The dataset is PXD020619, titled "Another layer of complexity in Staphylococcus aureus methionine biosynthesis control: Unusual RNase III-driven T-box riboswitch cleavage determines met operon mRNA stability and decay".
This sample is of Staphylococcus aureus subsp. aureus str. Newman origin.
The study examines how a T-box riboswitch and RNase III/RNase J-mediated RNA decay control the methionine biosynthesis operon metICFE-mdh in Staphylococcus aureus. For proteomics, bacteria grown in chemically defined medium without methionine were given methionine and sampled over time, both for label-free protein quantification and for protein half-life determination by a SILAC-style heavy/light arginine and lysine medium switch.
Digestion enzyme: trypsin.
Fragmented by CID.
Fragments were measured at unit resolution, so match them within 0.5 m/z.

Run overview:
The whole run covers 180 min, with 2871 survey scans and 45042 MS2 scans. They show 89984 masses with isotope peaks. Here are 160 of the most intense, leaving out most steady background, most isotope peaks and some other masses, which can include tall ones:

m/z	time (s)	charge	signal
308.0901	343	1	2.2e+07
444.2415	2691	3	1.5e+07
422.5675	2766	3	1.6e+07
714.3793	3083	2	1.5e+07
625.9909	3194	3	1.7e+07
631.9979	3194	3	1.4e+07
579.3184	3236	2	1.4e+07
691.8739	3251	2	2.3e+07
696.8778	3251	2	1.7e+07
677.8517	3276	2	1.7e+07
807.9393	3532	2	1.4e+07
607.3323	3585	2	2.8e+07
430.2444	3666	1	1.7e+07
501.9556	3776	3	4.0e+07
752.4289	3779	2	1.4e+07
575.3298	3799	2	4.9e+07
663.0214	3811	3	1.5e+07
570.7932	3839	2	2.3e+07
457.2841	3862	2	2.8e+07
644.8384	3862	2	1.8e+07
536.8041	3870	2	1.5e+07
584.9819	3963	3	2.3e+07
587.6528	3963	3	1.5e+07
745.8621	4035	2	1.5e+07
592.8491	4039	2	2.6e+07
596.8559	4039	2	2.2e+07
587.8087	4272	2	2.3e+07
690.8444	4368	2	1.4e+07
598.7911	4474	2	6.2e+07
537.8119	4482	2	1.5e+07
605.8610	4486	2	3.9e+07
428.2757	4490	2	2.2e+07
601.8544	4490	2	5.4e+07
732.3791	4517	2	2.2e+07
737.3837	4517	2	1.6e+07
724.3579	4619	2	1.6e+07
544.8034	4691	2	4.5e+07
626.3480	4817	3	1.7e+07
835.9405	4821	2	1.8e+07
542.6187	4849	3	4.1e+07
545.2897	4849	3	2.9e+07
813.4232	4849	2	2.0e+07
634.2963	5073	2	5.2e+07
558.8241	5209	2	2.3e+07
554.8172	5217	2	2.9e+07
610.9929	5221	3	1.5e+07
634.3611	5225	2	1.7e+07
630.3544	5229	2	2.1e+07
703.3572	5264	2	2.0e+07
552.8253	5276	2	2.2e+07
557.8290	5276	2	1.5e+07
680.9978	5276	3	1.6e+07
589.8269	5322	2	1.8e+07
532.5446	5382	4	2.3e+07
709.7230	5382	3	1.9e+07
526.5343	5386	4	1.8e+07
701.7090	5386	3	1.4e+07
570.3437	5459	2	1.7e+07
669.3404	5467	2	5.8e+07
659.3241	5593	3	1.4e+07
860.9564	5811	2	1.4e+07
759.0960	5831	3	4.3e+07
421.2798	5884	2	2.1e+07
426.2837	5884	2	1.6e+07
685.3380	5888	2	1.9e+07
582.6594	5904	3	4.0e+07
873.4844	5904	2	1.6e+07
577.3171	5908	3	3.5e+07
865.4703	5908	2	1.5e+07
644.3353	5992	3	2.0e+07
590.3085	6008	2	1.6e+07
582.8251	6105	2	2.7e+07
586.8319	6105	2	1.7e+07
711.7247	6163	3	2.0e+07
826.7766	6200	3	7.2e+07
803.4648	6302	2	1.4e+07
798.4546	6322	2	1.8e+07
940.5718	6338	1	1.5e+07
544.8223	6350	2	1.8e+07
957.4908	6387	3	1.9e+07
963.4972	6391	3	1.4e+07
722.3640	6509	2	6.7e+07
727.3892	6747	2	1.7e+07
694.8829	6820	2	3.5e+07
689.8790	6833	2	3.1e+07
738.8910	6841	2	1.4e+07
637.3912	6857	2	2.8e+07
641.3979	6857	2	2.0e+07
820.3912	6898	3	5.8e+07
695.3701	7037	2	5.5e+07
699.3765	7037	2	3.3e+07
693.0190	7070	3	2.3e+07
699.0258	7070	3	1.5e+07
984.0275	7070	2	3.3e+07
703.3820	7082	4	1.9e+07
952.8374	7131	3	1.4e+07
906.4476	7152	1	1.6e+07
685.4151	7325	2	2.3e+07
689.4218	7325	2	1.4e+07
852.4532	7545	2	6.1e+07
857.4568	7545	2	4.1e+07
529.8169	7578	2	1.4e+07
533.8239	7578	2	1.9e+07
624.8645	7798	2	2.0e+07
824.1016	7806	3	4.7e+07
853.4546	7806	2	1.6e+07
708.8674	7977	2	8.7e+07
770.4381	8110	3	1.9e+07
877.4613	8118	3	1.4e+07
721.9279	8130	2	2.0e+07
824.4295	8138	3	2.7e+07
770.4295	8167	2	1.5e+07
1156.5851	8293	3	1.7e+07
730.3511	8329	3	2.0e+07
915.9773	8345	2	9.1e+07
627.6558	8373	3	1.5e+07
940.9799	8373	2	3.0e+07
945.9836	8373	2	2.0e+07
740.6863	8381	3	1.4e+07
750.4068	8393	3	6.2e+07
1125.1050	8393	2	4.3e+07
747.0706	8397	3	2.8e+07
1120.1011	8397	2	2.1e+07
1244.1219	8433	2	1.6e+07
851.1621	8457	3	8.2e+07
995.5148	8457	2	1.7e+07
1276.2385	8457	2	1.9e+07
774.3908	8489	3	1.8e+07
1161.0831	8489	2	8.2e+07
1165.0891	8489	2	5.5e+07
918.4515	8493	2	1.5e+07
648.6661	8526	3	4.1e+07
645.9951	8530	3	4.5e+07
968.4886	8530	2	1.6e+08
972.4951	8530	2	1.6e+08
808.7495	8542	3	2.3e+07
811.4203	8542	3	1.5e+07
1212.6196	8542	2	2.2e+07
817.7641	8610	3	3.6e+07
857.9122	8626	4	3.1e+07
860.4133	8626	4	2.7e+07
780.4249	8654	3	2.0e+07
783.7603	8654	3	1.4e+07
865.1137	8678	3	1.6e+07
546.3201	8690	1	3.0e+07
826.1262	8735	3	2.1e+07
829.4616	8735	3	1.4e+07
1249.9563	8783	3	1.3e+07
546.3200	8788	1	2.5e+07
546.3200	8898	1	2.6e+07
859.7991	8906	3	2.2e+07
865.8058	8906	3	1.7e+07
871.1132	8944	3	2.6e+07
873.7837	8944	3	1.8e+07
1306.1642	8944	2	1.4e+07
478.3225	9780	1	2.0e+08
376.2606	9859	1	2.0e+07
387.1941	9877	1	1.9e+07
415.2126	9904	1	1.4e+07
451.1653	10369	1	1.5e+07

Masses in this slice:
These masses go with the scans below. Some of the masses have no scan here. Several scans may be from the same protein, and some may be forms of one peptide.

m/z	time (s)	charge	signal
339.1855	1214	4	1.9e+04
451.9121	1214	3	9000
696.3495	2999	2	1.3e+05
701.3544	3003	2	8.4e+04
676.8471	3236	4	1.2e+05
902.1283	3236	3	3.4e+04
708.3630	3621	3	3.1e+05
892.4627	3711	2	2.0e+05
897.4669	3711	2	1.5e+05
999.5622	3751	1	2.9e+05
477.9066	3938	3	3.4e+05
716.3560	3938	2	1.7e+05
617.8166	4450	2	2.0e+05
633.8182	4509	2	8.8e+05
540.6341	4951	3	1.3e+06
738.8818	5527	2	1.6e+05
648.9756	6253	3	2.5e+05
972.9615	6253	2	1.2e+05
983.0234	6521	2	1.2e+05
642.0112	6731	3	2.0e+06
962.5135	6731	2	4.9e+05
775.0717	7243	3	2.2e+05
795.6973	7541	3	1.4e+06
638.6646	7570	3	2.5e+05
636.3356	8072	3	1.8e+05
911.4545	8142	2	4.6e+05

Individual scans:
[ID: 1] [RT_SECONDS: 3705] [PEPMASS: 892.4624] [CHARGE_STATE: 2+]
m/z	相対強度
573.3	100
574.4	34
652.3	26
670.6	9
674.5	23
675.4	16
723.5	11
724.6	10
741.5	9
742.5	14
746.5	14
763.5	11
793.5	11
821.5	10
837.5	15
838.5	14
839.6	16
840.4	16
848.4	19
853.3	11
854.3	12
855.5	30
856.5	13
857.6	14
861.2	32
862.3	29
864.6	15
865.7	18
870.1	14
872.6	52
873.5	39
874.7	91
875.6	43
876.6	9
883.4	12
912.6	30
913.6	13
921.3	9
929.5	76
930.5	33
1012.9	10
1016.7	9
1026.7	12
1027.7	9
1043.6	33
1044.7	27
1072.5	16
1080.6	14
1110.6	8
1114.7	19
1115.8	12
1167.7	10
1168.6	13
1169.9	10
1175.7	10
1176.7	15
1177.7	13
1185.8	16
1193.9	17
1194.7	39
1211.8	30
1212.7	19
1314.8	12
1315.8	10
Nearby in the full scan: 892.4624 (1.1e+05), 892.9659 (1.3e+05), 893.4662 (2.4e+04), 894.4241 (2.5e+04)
Matched peaks: y5 = 573.3, y6 = 674.5, y8 = 872.6, y9 = 929.5, y10 = 1043.6, y11 = 1114.7, y12 = 1185.8, y13 = 1314.8, b7 = 670.6, b8 = 741.5, b9 = 855.5, b10 = 912.6, b12 = 1110.6, b13 = 1211.8, y12-18 = 1167.7, y12-17 = 1168.6, b8-18 = 723.5, b9-18 = 837.5, b13-17 = 1194.7, y5+i = 574.4, b9+i = 856.5, b10+i = 913.6, y9+i = 930.5, y10+i = 1044.7, y11+i = 1115.8, b13+i = 1212.7, y13+i = 1315.8
Peptide: ASIVVEAANGPTTPEATR (99%)
Source protein: NAD-specific glutamate dehydrogenase (gluD, Q99VD0)

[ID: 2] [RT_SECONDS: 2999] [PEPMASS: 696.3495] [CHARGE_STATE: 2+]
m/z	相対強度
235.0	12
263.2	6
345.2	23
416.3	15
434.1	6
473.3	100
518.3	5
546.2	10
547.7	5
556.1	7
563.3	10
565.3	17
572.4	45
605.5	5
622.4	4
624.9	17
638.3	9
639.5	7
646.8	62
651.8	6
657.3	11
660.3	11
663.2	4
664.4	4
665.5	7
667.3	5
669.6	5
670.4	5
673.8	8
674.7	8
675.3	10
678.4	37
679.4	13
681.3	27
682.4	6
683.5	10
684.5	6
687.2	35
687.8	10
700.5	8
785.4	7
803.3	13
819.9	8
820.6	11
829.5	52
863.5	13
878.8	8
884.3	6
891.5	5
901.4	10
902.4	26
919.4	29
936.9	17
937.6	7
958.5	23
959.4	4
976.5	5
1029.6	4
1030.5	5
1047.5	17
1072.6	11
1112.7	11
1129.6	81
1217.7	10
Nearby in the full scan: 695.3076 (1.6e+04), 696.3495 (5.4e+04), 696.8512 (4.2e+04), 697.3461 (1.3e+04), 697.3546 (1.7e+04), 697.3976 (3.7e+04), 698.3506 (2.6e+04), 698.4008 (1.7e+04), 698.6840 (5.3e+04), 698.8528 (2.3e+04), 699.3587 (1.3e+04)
Matched peaks: y3 = 345.2, y4 = 416.3, y5 = 473.3, y6 = 572.4, y7 = 700.5, y8 = 829.5, y9 = 958.5, y10 = 1072.6, y11 = 1129.6, y11^2 = 565.3, y12^2 = 646.8, b2 = 263.2, b4 = 434.1, b5 = 563.3, b8 = 919.4, b9 = 976.5, b10 = 1047.5, b12 = 1217.7, b5-17 = 546.2, b6-17 = 675.3, b7-17 = 803.3, b8-18 = 901.4, b8-17 = 902.4, b10-18 = 1029.6, b10-17 = 1030.5, a2 = 235.0, precursor-18^2 = 687.2
Peptide: VYGNEEQVGAGIR (99%)
Source protein: Oxidoreductase (NWMN_1678, A0A0H3KH77)

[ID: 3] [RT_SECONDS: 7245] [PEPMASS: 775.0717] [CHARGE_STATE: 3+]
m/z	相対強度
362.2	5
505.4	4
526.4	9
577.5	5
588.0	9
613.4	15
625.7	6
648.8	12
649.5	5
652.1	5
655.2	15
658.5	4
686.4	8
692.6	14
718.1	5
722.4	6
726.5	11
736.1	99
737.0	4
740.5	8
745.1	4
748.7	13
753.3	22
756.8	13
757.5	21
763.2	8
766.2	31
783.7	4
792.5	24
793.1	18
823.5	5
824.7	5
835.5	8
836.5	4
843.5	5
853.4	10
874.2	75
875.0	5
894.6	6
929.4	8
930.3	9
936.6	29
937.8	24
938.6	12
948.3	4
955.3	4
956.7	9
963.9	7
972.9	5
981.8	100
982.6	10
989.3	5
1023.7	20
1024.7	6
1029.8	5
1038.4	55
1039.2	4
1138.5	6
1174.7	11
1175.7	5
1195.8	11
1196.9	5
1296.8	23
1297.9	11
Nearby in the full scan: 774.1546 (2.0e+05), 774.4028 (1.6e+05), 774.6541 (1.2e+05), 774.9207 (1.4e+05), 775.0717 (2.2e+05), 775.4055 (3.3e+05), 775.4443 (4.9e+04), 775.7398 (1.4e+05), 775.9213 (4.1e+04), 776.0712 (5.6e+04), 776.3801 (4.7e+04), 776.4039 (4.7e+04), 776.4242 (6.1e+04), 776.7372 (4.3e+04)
Matched peaks: y11 = 1174.7, y11^2 = 588.0, y14^2 = 736.1, y15^2 = 792.5, y16^2 = 874.2, y18^2 = 981.8, y19^2 = 1038.4, y19^3 = 692.6, b3 = 362.2, b6 = 740.5, b7 = 853.4, b6-18 = 722.4, b7-18 = 835.5, b14-18^2 = 766.2, b17-18^2 = 930.3, y11+i = 1175.7
Peptide: TFLSQYLPAQPGDMITLDGKK (90%)
Source protein: tRNA-specific 2-thiouridylase MnmA (mnmA, A6QHG3)

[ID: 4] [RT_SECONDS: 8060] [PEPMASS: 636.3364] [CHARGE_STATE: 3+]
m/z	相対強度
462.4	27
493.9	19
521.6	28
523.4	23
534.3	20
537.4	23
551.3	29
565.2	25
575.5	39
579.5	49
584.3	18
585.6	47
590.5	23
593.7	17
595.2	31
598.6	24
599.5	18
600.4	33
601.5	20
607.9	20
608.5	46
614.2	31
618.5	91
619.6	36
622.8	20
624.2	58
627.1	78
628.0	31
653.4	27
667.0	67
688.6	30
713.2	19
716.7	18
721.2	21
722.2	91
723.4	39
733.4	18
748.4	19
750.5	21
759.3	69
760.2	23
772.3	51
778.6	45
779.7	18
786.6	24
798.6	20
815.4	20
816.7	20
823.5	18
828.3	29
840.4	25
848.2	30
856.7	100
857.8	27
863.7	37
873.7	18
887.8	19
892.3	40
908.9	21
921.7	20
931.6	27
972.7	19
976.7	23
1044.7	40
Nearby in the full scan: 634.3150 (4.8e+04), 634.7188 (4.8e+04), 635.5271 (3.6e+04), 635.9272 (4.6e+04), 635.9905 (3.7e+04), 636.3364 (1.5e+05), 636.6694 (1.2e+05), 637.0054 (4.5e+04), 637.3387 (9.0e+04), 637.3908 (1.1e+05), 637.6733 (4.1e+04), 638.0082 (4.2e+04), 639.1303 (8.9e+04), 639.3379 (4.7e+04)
Matched peaks: y4 = 462.4, y5 = 575.5, y6 = 688.6, y7 = 816.7, y8 = 931.6, y9 = 1044.7, y10^2 = 579.5, b5 = 653.4, b6 = 750.5, b7 = 863.7, b8 = 976.7, b11^2 = 667.0, b13^2 = 759.3, b14^2 = 823.5, y7-18 = 798.6
Peptide: [-17.0265]-QHIYQPLIDQLLAEDK (99%)
Source protein: Glutamate--tRNA ligase (gltX, A6QEI0)

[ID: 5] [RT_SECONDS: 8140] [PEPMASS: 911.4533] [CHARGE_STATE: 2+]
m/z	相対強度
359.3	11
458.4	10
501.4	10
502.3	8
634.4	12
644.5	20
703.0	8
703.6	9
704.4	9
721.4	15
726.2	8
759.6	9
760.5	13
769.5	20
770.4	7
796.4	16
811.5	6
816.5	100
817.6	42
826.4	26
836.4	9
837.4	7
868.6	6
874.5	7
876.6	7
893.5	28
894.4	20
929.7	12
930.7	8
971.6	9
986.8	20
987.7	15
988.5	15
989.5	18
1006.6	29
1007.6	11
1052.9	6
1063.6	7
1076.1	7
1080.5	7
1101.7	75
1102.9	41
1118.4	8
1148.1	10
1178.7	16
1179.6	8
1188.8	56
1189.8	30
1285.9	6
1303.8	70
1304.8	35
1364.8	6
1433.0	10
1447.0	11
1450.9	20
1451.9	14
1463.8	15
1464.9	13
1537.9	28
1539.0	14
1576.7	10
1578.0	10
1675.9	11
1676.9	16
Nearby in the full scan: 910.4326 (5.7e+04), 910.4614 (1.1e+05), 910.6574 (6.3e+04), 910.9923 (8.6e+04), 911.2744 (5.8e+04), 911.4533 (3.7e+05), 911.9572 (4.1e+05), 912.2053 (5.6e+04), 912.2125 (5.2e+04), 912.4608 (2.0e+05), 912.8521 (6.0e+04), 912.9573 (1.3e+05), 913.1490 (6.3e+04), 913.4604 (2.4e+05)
Matched peaks: y3 = 359.3, y4 = 458.4, y5 = 644.5, y6 = 759.6, y7 = 816.5, y8 = 929.7, y9 = 986.8, y10 = 1101.7, y11 = 1188.8, y12 = 1303.8, y13 = 1450.9, y13^2 = 726.2, y14 = 1537.9, y14^2 = 769.5, y15^2 = 826.4, b6 = 634.4, b7 = 721.4, b8 = 836.4, b9 = 893.5, b10 = 1006.6, b11 = 1063.6, b12 = 1178.7, b13 = 1364.8, b14 = 1463.8, b15 = 1576.7, b16 = 1675.9, y12-18 = 1285.9, y14-18^2 = 760.5, b5-18 = 501.4, b7-17 = 704.4, b9-17 = 876.6, b10-17 = 989.5, y7+i = 817.6, b9+i = 894.4, y8+i = 930.7, y9+i = 987.7, b10+i = 1007.6, y10+i = 1102.9, b12+i = 1179.6, y11+i = 1189.8, y12+i = 1304.8, y13+i = 1451.9, b14+i = 1464.9, y14+i = 1539.0
Peptide: GNISFDSN[+0.9840]GIGDWVIVK (98%)
Source protein: Glutamate--tRNA ligase (gltX, A6QEI0)

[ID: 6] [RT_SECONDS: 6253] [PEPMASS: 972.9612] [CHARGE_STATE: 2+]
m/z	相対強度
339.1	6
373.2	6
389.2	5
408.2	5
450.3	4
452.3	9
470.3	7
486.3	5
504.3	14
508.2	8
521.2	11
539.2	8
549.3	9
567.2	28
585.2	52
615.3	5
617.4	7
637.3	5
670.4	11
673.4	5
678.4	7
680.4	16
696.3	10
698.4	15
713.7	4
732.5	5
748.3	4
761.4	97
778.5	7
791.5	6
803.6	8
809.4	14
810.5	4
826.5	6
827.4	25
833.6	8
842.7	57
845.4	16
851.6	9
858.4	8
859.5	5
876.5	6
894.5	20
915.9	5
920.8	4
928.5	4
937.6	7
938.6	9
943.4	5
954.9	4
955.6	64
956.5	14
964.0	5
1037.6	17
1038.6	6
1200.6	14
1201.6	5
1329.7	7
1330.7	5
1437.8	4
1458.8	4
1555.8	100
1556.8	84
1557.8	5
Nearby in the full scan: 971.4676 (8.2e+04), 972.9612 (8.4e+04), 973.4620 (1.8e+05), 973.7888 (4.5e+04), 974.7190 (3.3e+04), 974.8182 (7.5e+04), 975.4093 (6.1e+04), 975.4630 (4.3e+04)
Matched peaks: y4 = 508.2, y5 = 637.3, y7 = 851.6, y8 = 1037.6, y9 = 1200.6, y10 = 1329.7, y11 = 1458.8, y12 = 1555.8, y12^2 = 778.5, y13^2 = 842.7, y14^2 = 915.9, b11 = 1437.8, y6-18 = 732.5, b3-17 = 373.2, b4-17 = 470.3, b13-18^2 = 803.6, y13-18^2 or y7-18 = 833.6, precursor-18^2 = 964.0, y8+i = 1038.6, y9+i = 1201.6, y10+i = 1330.7, y12+i = 1556.8
Peptide: NFKPEEYWTIEGEFR (99%)
Source protein: DNA topoisomerase 1 (topA, Q99UM1)

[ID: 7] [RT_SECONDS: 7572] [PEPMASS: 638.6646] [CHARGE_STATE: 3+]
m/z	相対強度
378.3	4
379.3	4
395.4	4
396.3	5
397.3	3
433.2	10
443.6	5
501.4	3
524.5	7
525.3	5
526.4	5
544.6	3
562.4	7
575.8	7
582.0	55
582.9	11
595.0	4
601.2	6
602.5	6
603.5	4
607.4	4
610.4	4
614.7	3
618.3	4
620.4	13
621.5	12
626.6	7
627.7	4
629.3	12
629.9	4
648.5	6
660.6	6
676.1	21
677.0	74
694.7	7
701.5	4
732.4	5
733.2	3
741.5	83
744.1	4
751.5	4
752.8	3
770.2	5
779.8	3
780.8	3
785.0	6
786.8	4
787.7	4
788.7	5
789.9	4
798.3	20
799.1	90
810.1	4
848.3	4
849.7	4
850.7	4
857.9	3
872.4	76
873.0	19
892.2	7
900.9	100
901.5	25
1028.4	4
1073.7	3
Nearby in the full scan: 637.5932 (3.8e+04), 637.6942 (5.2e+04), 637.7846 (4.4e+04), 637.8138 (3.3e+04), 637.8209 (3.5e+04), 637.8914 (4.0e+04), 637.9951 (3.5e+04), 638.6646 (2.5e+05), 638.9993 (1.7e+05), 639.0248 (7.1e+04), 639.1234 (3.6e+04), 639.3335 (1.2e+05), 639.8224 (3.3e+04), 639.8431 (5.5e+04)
Matched peaks: y3 = 395.4, y4 = 524.5, y5 = 660.6, y8^2 = 501.4, y10^2 = 648.5, y11^2 = 677.0, y12^2 = 741.5, y13^2 = 799.1, y14^2 = 872.4, y14^3 = 582.0, y15^2 = 900.9, b4 = 433.2
Peptide: LGFDEGMYDLIK[+8.0142]EPLR[+10.0083] (99%)
Source protein: NAD-specific glutamate dehydrogenase (gluD, Q99VD0)

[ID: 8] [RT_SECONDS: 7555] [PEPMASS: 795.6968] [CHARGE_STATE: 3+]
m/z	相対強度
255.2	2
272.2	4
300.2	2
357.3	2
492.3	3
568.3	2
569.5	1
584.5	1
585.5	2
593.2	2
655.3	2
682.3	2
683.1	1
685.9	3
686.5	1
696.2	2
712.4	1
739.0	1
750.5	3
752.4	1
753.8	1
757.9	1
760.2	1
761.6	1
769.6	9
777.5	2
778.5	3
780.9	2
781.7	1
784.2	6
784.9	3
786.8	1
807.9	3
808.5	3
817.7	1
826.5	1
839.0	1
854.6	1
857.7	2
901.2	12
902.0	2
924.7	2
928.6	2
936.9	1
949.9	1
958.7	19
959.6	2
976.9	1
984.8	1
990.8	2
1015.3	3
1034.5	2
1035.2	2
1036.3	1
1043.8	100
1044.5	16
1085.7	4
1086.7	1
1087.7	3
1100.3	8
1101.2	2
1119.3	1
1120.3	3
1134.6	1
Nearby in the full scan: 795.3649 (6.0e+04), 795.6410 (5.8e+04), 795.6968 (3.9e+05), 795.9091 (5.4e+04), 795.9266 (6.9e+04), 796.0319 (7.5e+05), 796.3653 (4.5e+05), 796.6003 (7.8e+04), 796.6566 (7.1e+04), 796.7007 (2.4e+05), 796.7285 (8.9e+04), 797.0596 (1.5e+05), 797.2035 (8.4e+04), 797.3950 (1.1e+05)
Matched peaks: y4 = 492.3, y12^2 = 685.9, y13^2 = 750.5, y14^2 = 807.9, y15^2 = 901.2, y16^2 = 958.7, y18^2 = 1043.8, y19^2 = 1100.3, b2 = 300.2, b5 = 585.5, a2 = 272.2
Peptide: WLGLDWDESVDKDNGYGPYR (99%)
Source protein: Glutamate--tRNA ligase (gltX, A6QEI0)

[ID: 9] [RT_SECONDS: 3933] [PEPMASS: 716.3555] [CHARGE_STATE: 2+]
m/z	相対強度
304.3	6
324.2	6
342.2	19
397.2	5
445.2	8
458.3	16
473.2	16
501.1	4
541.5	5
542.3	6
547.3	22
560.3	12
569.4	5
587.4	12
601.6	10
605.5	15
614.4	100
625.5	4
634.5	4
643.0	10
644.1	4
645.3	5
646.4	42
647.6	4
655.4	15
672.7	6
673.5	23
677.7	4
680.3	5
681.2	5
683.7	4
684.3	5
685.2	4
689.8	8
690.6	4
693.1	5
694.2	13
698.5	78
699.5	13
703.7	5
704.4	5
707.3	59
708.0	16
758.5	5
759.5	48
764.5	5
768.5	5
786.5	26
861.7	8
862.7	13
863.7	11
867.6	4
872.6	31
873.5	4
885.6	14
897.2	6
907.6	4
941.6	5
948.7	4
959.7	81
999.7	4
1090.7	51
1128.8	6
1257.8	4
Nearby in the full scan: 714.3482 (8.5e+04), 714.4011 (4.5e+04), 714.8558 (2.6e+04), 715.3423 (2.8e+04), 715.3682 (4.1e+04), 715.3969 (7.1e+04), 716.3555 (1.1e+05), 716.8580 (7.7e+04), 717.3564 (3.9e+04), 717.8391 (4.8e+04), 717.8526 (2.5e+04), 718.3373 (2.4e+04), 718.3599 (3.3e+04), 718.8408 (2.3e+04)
Matched peaks: y2 = 304.3, y4 = 547.3, y5 = 646.4, y6 = 759.5, y7 = 872.6, y8 = 959.7, y9 = 1090.7, y10^2 = 614.4, y11^2 = 643.0, b3 = 342.2, b4 = 473.2, b5 = 560.3, b6 = 673.5, b7 = 786.5, b8 = 885.6, b9 = 999.7, b10 = 1128.8, b11 = 1257.8, y8-18 = 941.6, y10-18^2 = 605.5, b3-18 = 324.2, b5-18 = 542.3, b6-18 = 655.4, b7-18 = 768.5, b8-18 = 867.6, a4 = 445.2, a7 = 758.5, precursor-18^2 = 707.3, y5+i = 647.6, y7+i = 873.5
Peptide: FGHMSLIVNEER (99%)
Source protein: Glutamate--tRNA ligase (gltX, A6QEI0)

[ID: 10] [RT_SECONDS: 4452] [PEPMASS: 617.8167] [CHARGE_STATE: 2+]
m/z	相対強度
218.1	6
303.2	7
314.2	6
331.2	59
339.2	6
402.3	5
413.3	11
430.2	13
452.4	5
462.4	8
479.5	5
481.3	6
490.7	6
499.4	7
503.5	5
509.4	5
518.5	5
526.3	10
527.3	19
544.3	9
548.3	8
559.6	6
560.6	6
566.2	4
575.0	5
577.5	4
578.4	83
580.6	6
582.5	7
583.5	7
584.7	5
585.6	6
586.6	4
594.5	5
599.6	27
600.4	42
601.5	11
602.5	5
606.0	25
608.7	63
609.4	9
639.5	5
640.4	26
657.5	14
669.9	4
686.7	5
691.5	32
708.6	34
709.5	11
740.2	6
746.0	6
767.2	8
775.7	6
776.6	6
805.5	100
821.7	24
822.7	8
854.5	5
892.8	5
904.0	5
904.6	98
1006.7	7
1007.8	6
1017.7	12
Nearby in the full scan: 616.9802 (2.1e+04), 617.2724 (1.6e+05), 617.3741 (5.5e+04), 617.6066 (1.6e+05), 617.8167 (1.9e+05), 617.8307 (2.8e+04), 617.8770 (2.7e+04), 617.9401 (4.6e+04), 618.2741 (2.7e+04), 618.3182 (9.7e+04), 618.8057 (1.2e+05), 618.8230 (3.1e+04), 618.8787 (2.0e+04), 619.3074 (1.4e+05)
Matched peaks: y5 = 481.3, y6 = 578.4, y7 = 691.5, y8 = 805.5, y9 = 904.6, y10 = 1017.7, y10^2 = 509.4, b2 = 218.1, b3 = 331.2, b4 = 430.2, b5 = 544.3, b6 = 657.5, b4-17 = 413.3, b5-18 = 526.3, b5-17 = 527.3, b6-17 = 640.4, a3 = 303.2, a4 = 402.3, precursor-18^2 = 608.7
Peptide: C[+57.0215]GIVNLPYGGGK (99%)
Source protein: NAD-specific glutamate dehydrogenase (gluD, Q99VD0)

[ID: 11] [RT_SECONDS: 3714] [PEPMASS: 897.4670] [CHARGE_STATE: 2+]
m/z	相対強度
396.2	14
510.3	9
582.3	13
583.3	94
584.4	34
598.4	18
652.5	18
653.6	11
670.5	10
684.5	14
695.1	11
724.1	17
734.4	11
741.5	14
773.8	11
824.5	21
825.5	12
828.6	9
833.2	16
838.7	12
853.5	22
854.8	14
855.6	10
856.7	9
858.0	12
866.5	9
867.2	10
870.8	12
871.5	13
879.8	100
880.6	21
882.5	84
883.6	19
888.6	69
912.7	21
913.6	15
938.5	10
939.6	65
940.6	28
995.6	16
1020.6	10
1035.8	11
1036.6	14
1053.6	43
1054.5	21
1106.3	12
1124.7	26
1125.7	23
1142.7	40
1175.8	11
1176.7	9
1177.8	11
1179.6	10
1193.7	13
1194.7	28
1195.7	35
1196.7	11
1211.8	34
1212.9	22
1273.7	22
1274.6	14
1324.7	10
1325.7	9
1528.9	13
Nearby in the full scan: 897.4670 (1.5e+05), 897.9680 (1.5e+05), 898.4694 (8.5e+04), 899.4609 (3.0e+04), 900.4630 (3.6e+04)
Compared with scan 1, this peptide measures about 10.01 Da heavier. Shared peaks include scan 1's b7, b8, b10 and b13. Moved by the same mass: scan 1's y5 to 583.3, y6 to 684.5, y8 to 882.5, y9 to 939.6, y10 to 1053.6.
Matched peaks: y5 = 583.3, y6 = 684.5, y8 = 882.5, y9 = 939.6, y10 = 1053.6, y11 = 1124.7, y12 = 1195.7, y12^2 = 598.4, y13 = 1324.7, b7 = 670.5, b8 = 741.5, b10 = 912.7, b13 = 1211.8, y10-17 = 1036.6, y12-18 = 1177.8, b7-18 = 652.5, b13-18 = 1193.7, b13-17 = 1194.7, precursor-18^2 = 888.6, y5+i = 584.4, y8+i = 883.6, b10+i = 913.6, y9+i = 940.6, y10+i = 1054.5, y11+i = 1125.7, y12+i = 1196.7, b13+i = 1212.9, y13+i = 1325.7
Peptide: ASIVVEAANGPTTPEATR[+10.0083] (90%)
Source protein: NAD-specific glutamate dehydrogenase (gluD, Q99VD0)

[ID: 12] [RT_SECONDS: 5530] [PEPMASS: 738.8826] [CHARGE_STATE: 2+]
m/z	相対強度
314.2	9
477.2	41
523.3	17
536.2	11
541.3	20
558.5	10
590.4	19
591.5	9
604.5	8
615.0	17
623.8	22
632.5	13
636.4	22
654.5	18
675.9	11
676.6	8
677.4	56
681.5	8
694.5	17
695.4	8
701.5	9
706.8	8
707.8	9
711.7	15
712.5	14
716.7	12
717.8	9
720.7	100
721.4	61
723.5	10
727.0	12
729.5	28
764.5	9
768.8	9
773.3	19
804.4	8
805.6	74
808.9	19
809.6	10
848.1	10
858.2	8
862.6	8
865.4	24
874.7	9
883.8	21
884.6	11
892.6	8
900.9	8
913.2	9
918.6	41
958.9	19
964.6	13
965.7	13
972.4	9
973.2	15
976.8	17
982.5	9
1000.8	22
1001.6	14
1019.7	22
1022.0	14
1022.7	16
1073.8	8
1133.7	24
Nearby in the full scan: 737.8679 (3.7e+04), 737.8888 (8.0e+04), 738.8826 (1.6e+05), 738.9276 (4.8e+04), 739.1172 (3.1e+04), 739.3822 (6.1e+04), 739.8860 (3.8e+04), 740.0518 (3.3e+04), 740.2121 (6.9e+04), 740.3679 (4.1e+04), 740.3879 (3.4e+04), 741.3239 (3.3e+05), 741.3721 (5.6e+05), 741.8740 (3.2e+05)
Matched peaks: y2 = 314.2, y3 = 477.2, y4 = 590.4, y5 = 677.4, y6 = 805.6, y7 = 918.6, y8 = 1019.7, y9 = 1133.7, b5-18 = 541.3, b6-18 = 654.5, y4+i = 591.5
Peptide: ETLNTLQSLYER[+10.0083] (99%)
Source protein: DNA topoisomerase 3 (topB, Q99S17)

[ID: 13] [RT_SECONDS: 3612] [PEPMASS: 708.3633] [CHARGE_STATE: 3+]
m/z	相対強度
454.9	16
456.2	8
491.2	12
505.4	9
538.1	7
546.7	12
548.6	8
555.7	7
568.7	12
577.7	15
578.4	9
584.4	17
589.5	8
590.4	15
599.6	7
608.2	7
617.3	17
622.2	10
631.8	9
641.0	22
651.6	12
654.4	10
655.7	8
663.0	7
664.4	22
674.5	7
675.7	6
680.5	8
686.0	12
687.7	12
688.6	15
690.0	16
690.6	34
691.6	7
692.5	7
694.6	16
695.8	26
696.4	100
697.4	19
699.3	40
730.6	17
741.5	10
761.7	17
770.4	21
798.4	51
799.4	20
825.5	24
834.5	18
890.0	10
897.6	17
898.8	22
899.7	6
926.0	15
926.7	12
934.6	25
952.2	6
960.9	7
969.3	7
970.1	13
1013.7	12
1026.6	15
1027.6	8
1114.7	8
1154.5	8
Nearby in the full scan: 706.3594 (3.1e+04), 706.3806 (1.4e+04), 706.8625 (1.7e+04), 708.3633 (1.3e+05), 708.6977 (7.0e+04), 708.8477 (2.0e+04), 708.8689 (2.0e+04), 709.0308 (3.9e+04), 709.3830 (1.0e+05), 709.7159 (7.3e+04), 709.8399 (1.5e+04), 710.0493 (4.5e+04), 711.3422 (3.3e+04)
Matched peaks: y4 = 456.2, y5 = 584.4, y7 = 825.5, y8 = 926.7, y9 = 1013.7, y10 = 1114.7, y13^2 = 730.6, b6 = 664.4, b9^2 = 505.4, b14^2 = 770.4, b15^2 = 834.5, b17^2 = 934.6, b18^2 = 970.1, b12-18^2 = 641.0
Peptide: TR[+10.0083]NPANPFTTSTLQQEAAR[+10.0083] (98%)
Source protein: DNA topoisomerase 1 (topA, Q99UM1)

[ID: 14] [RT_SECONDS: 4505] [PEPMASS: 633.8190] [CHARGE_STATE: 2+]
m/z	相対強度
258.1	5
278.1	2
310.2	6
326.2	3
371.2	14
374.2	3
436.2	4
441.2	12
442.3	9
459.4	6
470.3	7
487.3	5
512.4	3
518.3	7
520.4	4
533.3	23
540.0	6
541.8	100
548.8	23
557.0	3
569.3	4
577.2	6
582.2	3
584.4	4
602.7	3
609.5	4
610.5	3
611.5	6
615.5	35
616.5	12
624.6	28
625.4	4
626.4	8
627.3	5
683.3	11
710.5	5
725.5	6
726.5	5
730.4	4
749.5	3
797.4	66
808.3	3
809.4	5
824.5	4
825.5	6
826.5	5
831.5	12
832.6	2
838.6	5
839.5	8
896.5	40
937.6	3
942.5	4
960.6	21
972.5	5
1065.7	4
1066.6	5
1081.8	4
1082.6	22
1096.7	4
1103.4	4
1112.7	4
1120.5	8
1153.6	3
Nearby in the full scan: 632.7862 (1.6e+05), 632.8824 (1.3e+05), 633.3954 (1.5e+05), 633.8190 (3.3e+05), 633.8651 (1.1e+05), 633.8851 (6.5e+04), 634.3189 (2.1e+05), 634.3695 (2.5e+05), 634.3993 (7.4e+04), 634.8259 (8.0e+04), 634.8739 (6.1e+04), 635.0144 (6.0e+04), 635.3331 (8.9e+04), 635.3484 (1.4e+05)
Matched peaks: y2 = 278.1, y3 = 441.2, y4 = 569.3, y5 = 683.3, y6 = 797.4, y7 = 896.5, y8 = 1082.6, y8^2 = 541.8, y9 = 1153.6, y9^2 = 577.2, b3 = 371.2, b4 = 470.3, b5 = 584.4, b9 = 1120.5, b7-17 = 809.4, b8-17 = 972.5, precursor-18^2 = 624.6
Peptide: LAWVNNQYMK (99%)
Source protein: Glutamate--tRNA ligase (gltX, A6QEI0)

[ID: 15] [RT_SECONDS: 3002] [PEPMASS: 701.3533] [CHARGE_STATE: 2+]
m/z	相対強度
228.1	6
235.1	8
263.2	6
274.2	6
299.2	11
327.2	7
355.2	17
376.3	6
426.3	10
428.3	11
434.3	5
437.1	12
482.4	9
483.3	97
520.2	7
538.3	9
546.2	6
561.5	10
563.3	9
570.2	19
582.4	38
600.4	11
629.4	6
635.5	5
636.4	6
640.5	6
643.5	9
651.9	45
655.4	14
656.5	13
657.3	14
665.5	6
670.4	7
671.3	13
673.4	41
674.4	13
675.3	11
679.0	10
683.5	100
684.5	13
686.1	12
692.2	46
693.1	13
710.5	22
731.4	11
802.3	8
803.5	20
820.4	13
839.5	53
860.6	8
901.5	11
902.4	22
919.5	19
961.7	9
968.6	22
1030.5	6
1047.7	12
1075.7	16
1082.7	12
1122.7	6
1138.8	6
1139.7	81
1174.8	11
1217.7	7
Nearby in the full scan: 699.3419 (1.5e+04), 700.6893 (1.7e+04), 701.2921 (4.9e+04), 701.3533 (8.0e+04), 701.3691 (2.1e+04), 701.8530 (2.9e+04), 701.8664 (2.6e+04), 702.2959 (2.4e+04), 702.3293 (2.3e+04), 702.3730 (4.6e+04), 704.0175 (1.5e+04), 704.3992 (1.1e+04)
Against scan 2, the neutral mass is about 10.01 Da heavier. The peaks in common include scan 2's b2, b4, b5, b8, b10 and b12. Shifted by that mass: scan 2's y3 to 355.2, y4 to 426.3, y5 to 483.3, y6 to 582.4, y7 to 710.5.
Matched peaks: y3 = 355.2, y4 = 426.3, y5 = 483.3, y6 = 582.4, y7 = 710.5, y8 = 839.5, y9 = 968.6, y10 = 1082.7, y11 = 1139.7, y11^2 = 570.2, y12^2 = 651.9, b2 = 263.2, b4 = 434.3, b5 = 563.3, b7 = 820.4, b8 = 919.5, b10 = 1047.7, b12 = 1217.7, y11-17 = 1122.7, y11-18^2 = 561.5, b5-17 = 546.2, b7-18 = 802.3, b8-18 = 901.5, b8-17 = 902.4, b10-17 = 1030.5, a2 = 235.1
Peptide: VYGNEEQVGAGIR[+10.0083] (99%)
Source protein: Oxidoreductase (NWMN_1678, A0A0H3KH77)

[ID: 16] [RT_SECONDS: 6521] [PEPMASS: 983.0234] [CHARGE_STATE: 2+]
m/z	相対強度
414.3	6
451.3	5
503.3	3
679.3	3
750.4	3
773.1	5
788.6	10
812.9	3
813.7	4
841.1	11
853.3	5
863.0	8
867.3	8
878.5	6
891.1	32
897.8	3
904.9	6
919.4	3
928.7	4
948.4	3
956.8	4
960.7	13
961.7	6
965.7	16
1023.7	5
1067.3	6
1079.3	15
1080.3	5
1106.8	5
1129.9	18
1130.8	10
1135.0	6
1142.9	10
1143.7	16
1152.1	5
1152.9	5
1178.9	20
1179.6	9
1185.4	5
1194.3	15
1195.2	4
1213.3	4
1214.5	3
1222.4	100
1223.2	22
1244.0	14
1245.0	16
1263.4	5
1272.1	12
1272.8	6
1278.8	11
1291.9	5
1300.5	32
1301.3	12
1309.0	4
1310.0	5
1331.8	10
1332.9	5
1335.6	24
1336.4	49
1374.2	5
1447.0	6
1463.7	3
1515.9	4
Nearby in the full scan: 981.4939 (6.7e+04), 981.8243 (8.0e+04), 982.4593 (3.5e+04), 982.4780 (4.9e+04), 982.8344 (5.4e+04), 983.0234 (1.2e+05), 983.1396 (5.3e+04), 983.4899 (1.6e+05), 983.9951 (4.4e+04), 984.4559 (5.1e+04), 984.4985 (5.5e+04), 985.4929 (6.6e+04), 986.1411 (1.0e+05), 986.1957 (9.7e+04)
Against scan 5, the neutral mass is about 143.14 Da heavier. Shifted by that mass, divided by the ion's charge: that scan's y10 to 1245.0 (y11 here), y11 to 1331.8 (y12 here), y12 to 1447.0 (y13 here), y14^2 to 841.1 (y15^2 here).
Matched peaks: y6 = 788.6, y8 = 960.7, y10 = 1130.8, y11 = 1245.0, y12 = 1331.8, y13 = 1447.0, y15^2 = 841.1, y8+i = 961.7, y12+i = 1332.9
Peptide: GNISFDSNGIGDWVIVK[+8.0142]K[+8.0142] (80%)
Source protein: Glutamate--tRNA ligase (gltX, A6QEI0), if the peptide is right

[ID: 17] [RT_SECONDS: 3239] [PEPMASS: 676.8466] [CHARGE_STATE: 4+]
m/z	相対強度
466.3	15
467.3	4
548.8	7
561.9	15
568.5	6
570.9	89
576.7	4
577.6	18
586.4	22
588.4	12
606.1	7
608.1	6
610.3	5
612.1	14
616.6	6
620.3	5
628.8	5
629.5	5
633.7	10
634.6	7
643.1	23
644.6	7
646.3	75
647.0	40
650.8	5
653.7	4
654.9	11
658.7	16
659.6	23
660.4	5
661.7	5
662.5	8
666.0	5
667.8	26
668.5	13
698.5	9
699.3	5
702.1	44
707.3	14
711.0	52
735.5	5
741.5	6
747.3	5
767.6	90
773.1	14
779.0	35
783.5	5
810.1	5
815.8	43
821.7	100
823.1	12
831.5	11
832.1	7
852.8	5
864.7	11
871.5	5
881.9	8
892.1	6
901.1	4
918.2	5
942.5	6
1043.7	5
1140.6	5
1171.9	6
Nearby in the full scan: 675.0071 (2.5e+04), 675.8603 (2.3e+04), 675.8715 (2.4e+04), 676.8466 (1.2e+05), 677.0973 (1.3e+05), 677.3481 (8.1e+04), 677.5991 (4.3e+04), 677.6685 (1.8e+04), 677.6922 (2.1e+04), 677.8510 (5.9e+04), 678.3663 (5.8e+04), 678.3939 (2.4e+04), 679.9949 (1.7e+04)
Matched peaks: y4 = 466.3, y12^2 = 711.0, y13^2 = 767.6, y14^2 = 831.5, y15^2 = 881.9, y15^3 = 588.4, y16^3 = 612.1, y21^3 = 779.0, y22^3 = 821.7, y23^3 = 864.7, b8 = 871.5, b9 = 942.5, b10 = 1043.7, b11^2 = 586.4, b12^2 = 643.1, b13^2 = 707.3, b12-18^2 = 633.7, b13-18^2 or b19-18^3 = 698.5, y4+i = 467.3
Peptide: LEQGDKVTATQIEPAQHYTQPPPR (99%)
Source protein: DNA topoisomerase 1 (topA, Q99UM1)

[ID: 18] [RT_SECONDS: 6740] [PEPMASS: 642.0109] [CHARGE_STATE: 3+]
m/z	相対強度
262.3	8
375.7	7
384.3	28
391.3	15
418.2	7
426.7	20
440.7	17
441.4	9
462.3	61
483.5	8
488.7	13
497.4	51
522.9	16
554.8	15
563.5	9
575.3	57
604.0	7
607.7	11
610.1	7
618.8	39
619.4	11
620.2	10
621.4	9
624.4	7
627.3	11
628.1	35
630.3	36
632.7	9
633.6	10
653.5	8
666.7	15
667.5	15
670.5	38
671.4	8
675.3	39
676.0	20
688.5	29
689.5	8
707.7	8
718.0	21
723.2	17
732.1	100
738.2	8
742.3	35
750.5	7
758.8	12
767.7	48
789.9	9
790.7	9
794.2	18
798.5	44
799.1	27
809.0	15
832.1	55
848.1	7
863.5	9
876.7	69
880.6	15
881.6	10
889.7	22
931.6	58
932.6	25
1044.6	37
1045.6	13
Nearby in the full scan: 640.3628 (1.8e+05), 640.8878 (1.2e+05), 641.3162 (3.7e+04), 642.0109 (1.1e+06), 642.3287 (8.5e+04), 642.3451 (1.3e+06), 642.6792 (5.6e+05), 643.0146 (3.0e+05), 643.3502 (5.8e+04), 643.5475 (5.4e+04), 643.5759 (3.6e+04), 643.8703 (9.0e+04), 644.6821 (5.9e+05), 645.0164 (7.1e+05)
Relative to scan 4, the neutral mass is about 17.02 Da heavier. The peaks in common include scan 4's y4, y5, y6, y8 and y9. Shifted by that mass, divided by the ion's charge: scan 4's b5 to 670.5, b7 to 880.6, b11^2 to 675.3, b13^2 to 767.7, b14^2 to 832.1.
Matched peaks: y2 = 262.3, y3 = 391.3, y4 = 462.3, y5 = 575.3, y6 = 688.5, y8 = 931.6, y9 = 1044.6, y9^2 = 522.9, y11^2 = 628.1, b5 = 670.5, b6^2 = 384.3, b7 = 880.6, b8^2 = 497.4, b9^2 = 554.8, b10^2 = 618.8, b11^2 = 675.3, b12^2 = 732.1, b13^2 = 767.7, b14^2 = 832.1, b5-17 = 653.5, b6-17 = 750.5, b7-17 = 863.5, b10-18^2 = 610.1, b12-18^2 = 723.2, b15^2 or y15-18^2 = 889.7, b5+i = 671.4, y6+i = 689.5, b7+i = 881.6, y8+i = 932.6, y9+i = 1045.6
Peptide: QHIYQPLIDQLLAEDK (99%)
Source protein: Glutamate--tRNA ligase (gltX, A6QEI0)

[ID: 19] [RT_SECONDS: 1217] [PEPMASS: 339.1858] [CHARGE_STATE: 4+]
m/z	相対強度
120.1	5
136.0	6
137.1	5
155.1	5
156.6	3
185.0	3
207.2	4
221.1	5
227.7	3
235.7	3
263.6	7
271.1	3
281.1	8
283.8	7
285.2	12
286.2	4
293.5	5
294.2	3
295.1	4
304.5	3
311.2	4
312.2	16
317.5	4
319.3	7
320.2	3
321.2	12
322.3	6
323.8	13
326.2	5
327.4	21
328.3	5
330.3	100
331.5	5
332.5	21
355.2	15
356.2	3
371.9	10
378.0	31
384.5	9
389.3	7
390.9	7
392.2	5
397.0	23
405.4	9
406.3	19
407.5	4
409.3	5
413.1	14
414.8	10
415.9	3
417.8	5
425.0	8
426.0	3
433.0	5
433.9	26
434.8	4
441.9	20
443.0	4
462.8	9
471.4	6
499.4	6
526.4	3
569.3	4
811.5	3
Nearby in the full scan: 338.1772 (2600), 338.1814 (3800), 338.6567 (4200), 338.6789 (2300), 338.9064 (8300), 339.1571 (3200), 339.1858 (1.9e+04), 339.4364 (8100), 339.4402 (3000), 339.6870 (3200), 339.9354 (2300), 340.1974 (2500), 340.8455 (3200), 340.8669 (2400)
Matched peaks: y2 = 312.2, y3 = 413.1, y6^2 = 384.5, b2 = 285.2, b7^2 = 414.8
Peptide: KRGEDIELTHR (99%)
Source protein: Transcriptional regulatory protein WalR (walR, A6QD57)

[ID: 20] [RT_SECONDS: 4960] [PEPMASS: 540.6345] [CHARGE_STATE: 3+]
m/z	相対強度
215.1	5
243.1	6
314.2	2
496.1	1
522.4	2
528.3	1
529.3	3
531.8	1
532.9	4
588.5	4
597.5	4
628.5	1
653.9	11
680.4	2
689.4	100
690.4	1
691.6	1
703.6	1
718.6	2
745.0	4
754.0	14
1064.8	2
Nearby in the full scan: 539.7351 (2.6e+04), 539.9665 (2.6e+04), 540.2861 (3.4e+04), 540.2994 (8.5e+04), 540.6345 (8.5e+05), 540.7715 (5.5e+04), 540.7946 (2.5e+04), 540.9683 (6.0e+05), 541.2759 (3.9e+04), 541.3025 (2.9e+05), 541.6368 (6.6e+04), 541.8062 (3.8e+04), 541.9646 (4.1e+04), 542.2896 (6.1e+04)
Matched peaks: y9 = 1064.8, y9^2 = 532.9, y10^2 = 597.5, y11^2 = 653.9, y12^2 = 689.4, y13^2 = 754.0, b2 = 243.1, b3 = 314.2, y10-18^2 = 588.5, y13-18^2 = 745.0, a2 = 215.1
Peptide: LEALEPFESAEIK[+8.0142]K[+8.0142] (99%)
Source protein: Glutamate--tRNA ligase (gltX, A6QEI0)

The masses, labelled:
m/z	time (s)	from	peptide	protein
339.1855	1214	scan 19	KRGEDIELTHR	walR
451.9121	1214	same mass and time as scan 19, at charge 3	KRGEDIELTHR	walR
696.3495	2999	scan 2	VYGNEEQVGAGIR	Oxidoreductase (A0A0H3KH77)
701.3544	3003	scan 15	VYGNEEQVGAGIR[+10.0083]	Oxidoreductase (A0A0H3KH77)
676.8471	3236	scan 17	LEQGDKVTATQIEPAQHYTQPPPR	topA
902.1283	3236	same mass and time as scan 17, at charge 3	LEQGDKVTATQIEPAQHYTQPPPR	topA
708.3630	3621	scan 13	TR[+10.0083]NPANPFTTSTLQQEAAR[+10.0083]	topA
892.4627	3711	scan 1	ASIVVEAANGPTTPEATR	gluD
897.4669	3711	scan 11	ASIVVEAANGPTTPEATR[+10.0083]	gluD
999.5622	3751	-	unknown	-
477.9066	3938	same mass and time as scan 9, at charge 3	FGHMSLIVNEER	gltX
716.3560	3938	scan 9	FGHMSLIVNEER	gltX
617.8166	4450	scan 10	C[+57.0215]GIVNLPYGGGK	gluD
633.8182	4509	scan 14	LAWVNNQYMK	gltX
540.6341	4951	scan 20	LEALEPFESAEIK[+8.0142]K[+8.0142]	gltX
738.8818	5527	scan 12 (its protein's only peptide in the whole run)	ETLNTLQSLYER[+10.0083]	topB (rests on one peptide)
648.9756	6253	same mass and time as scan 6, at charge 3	NFKPEEYWTIEGEFR	topA
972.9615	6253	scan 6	NFKPEEYWTIEGEFR	topA
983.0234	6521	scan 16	GNISFDSNGIGDWVIVK[+8.0142]K[+8.0142] (uncertain)	gltX, if the peptide is right
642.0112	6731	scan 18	QHIYQPLIDQLLAEDK	gltX
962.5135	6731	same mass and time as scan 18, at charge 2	QHIYQPLIDQLLAEDK	gltX
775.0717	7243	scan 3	TFLSQYLPAQPGDMITLDGKK	mnmA
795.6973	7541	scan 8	WLGLDWDESVDKDNGYGPYR	gltX
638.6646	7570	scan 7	LGFDEGMYDLIK[+8.0142]EPLR[+10.0083]	gluD
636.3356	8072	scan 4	[-17.0265]-QHIYQPLIDQLLAEDK	gltX
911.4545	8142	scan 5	GNISFDSN[+0.9840]GIGDWVIVK	gltX

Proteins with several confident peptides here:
- Scans 1, 7, 10 and 11: 3 peptides of NAD-specific glutamate dehydrogenase (gluD, Q99VD0). These scans cover residues 22-37, 95-106 and 308-325 of its 414 residues.
- Scans 4, 5, 8, 9, 14, 18 and 20: 6 peptides of Glutamate--tRNA ligase (gltX, A6QEI0). These scans cover residues 65-84, 89-104, 173-189, 239-250, 321-330 and 418-431 of its 484 residues. Scan 16 may belong here too.
- Scans 6, 13 and 17: 3 peptides of DNA topoisomerase 1 (topA, Q99UM1). These scans cover residues 184-198, 247-265 and 434-457 of its 689 residues.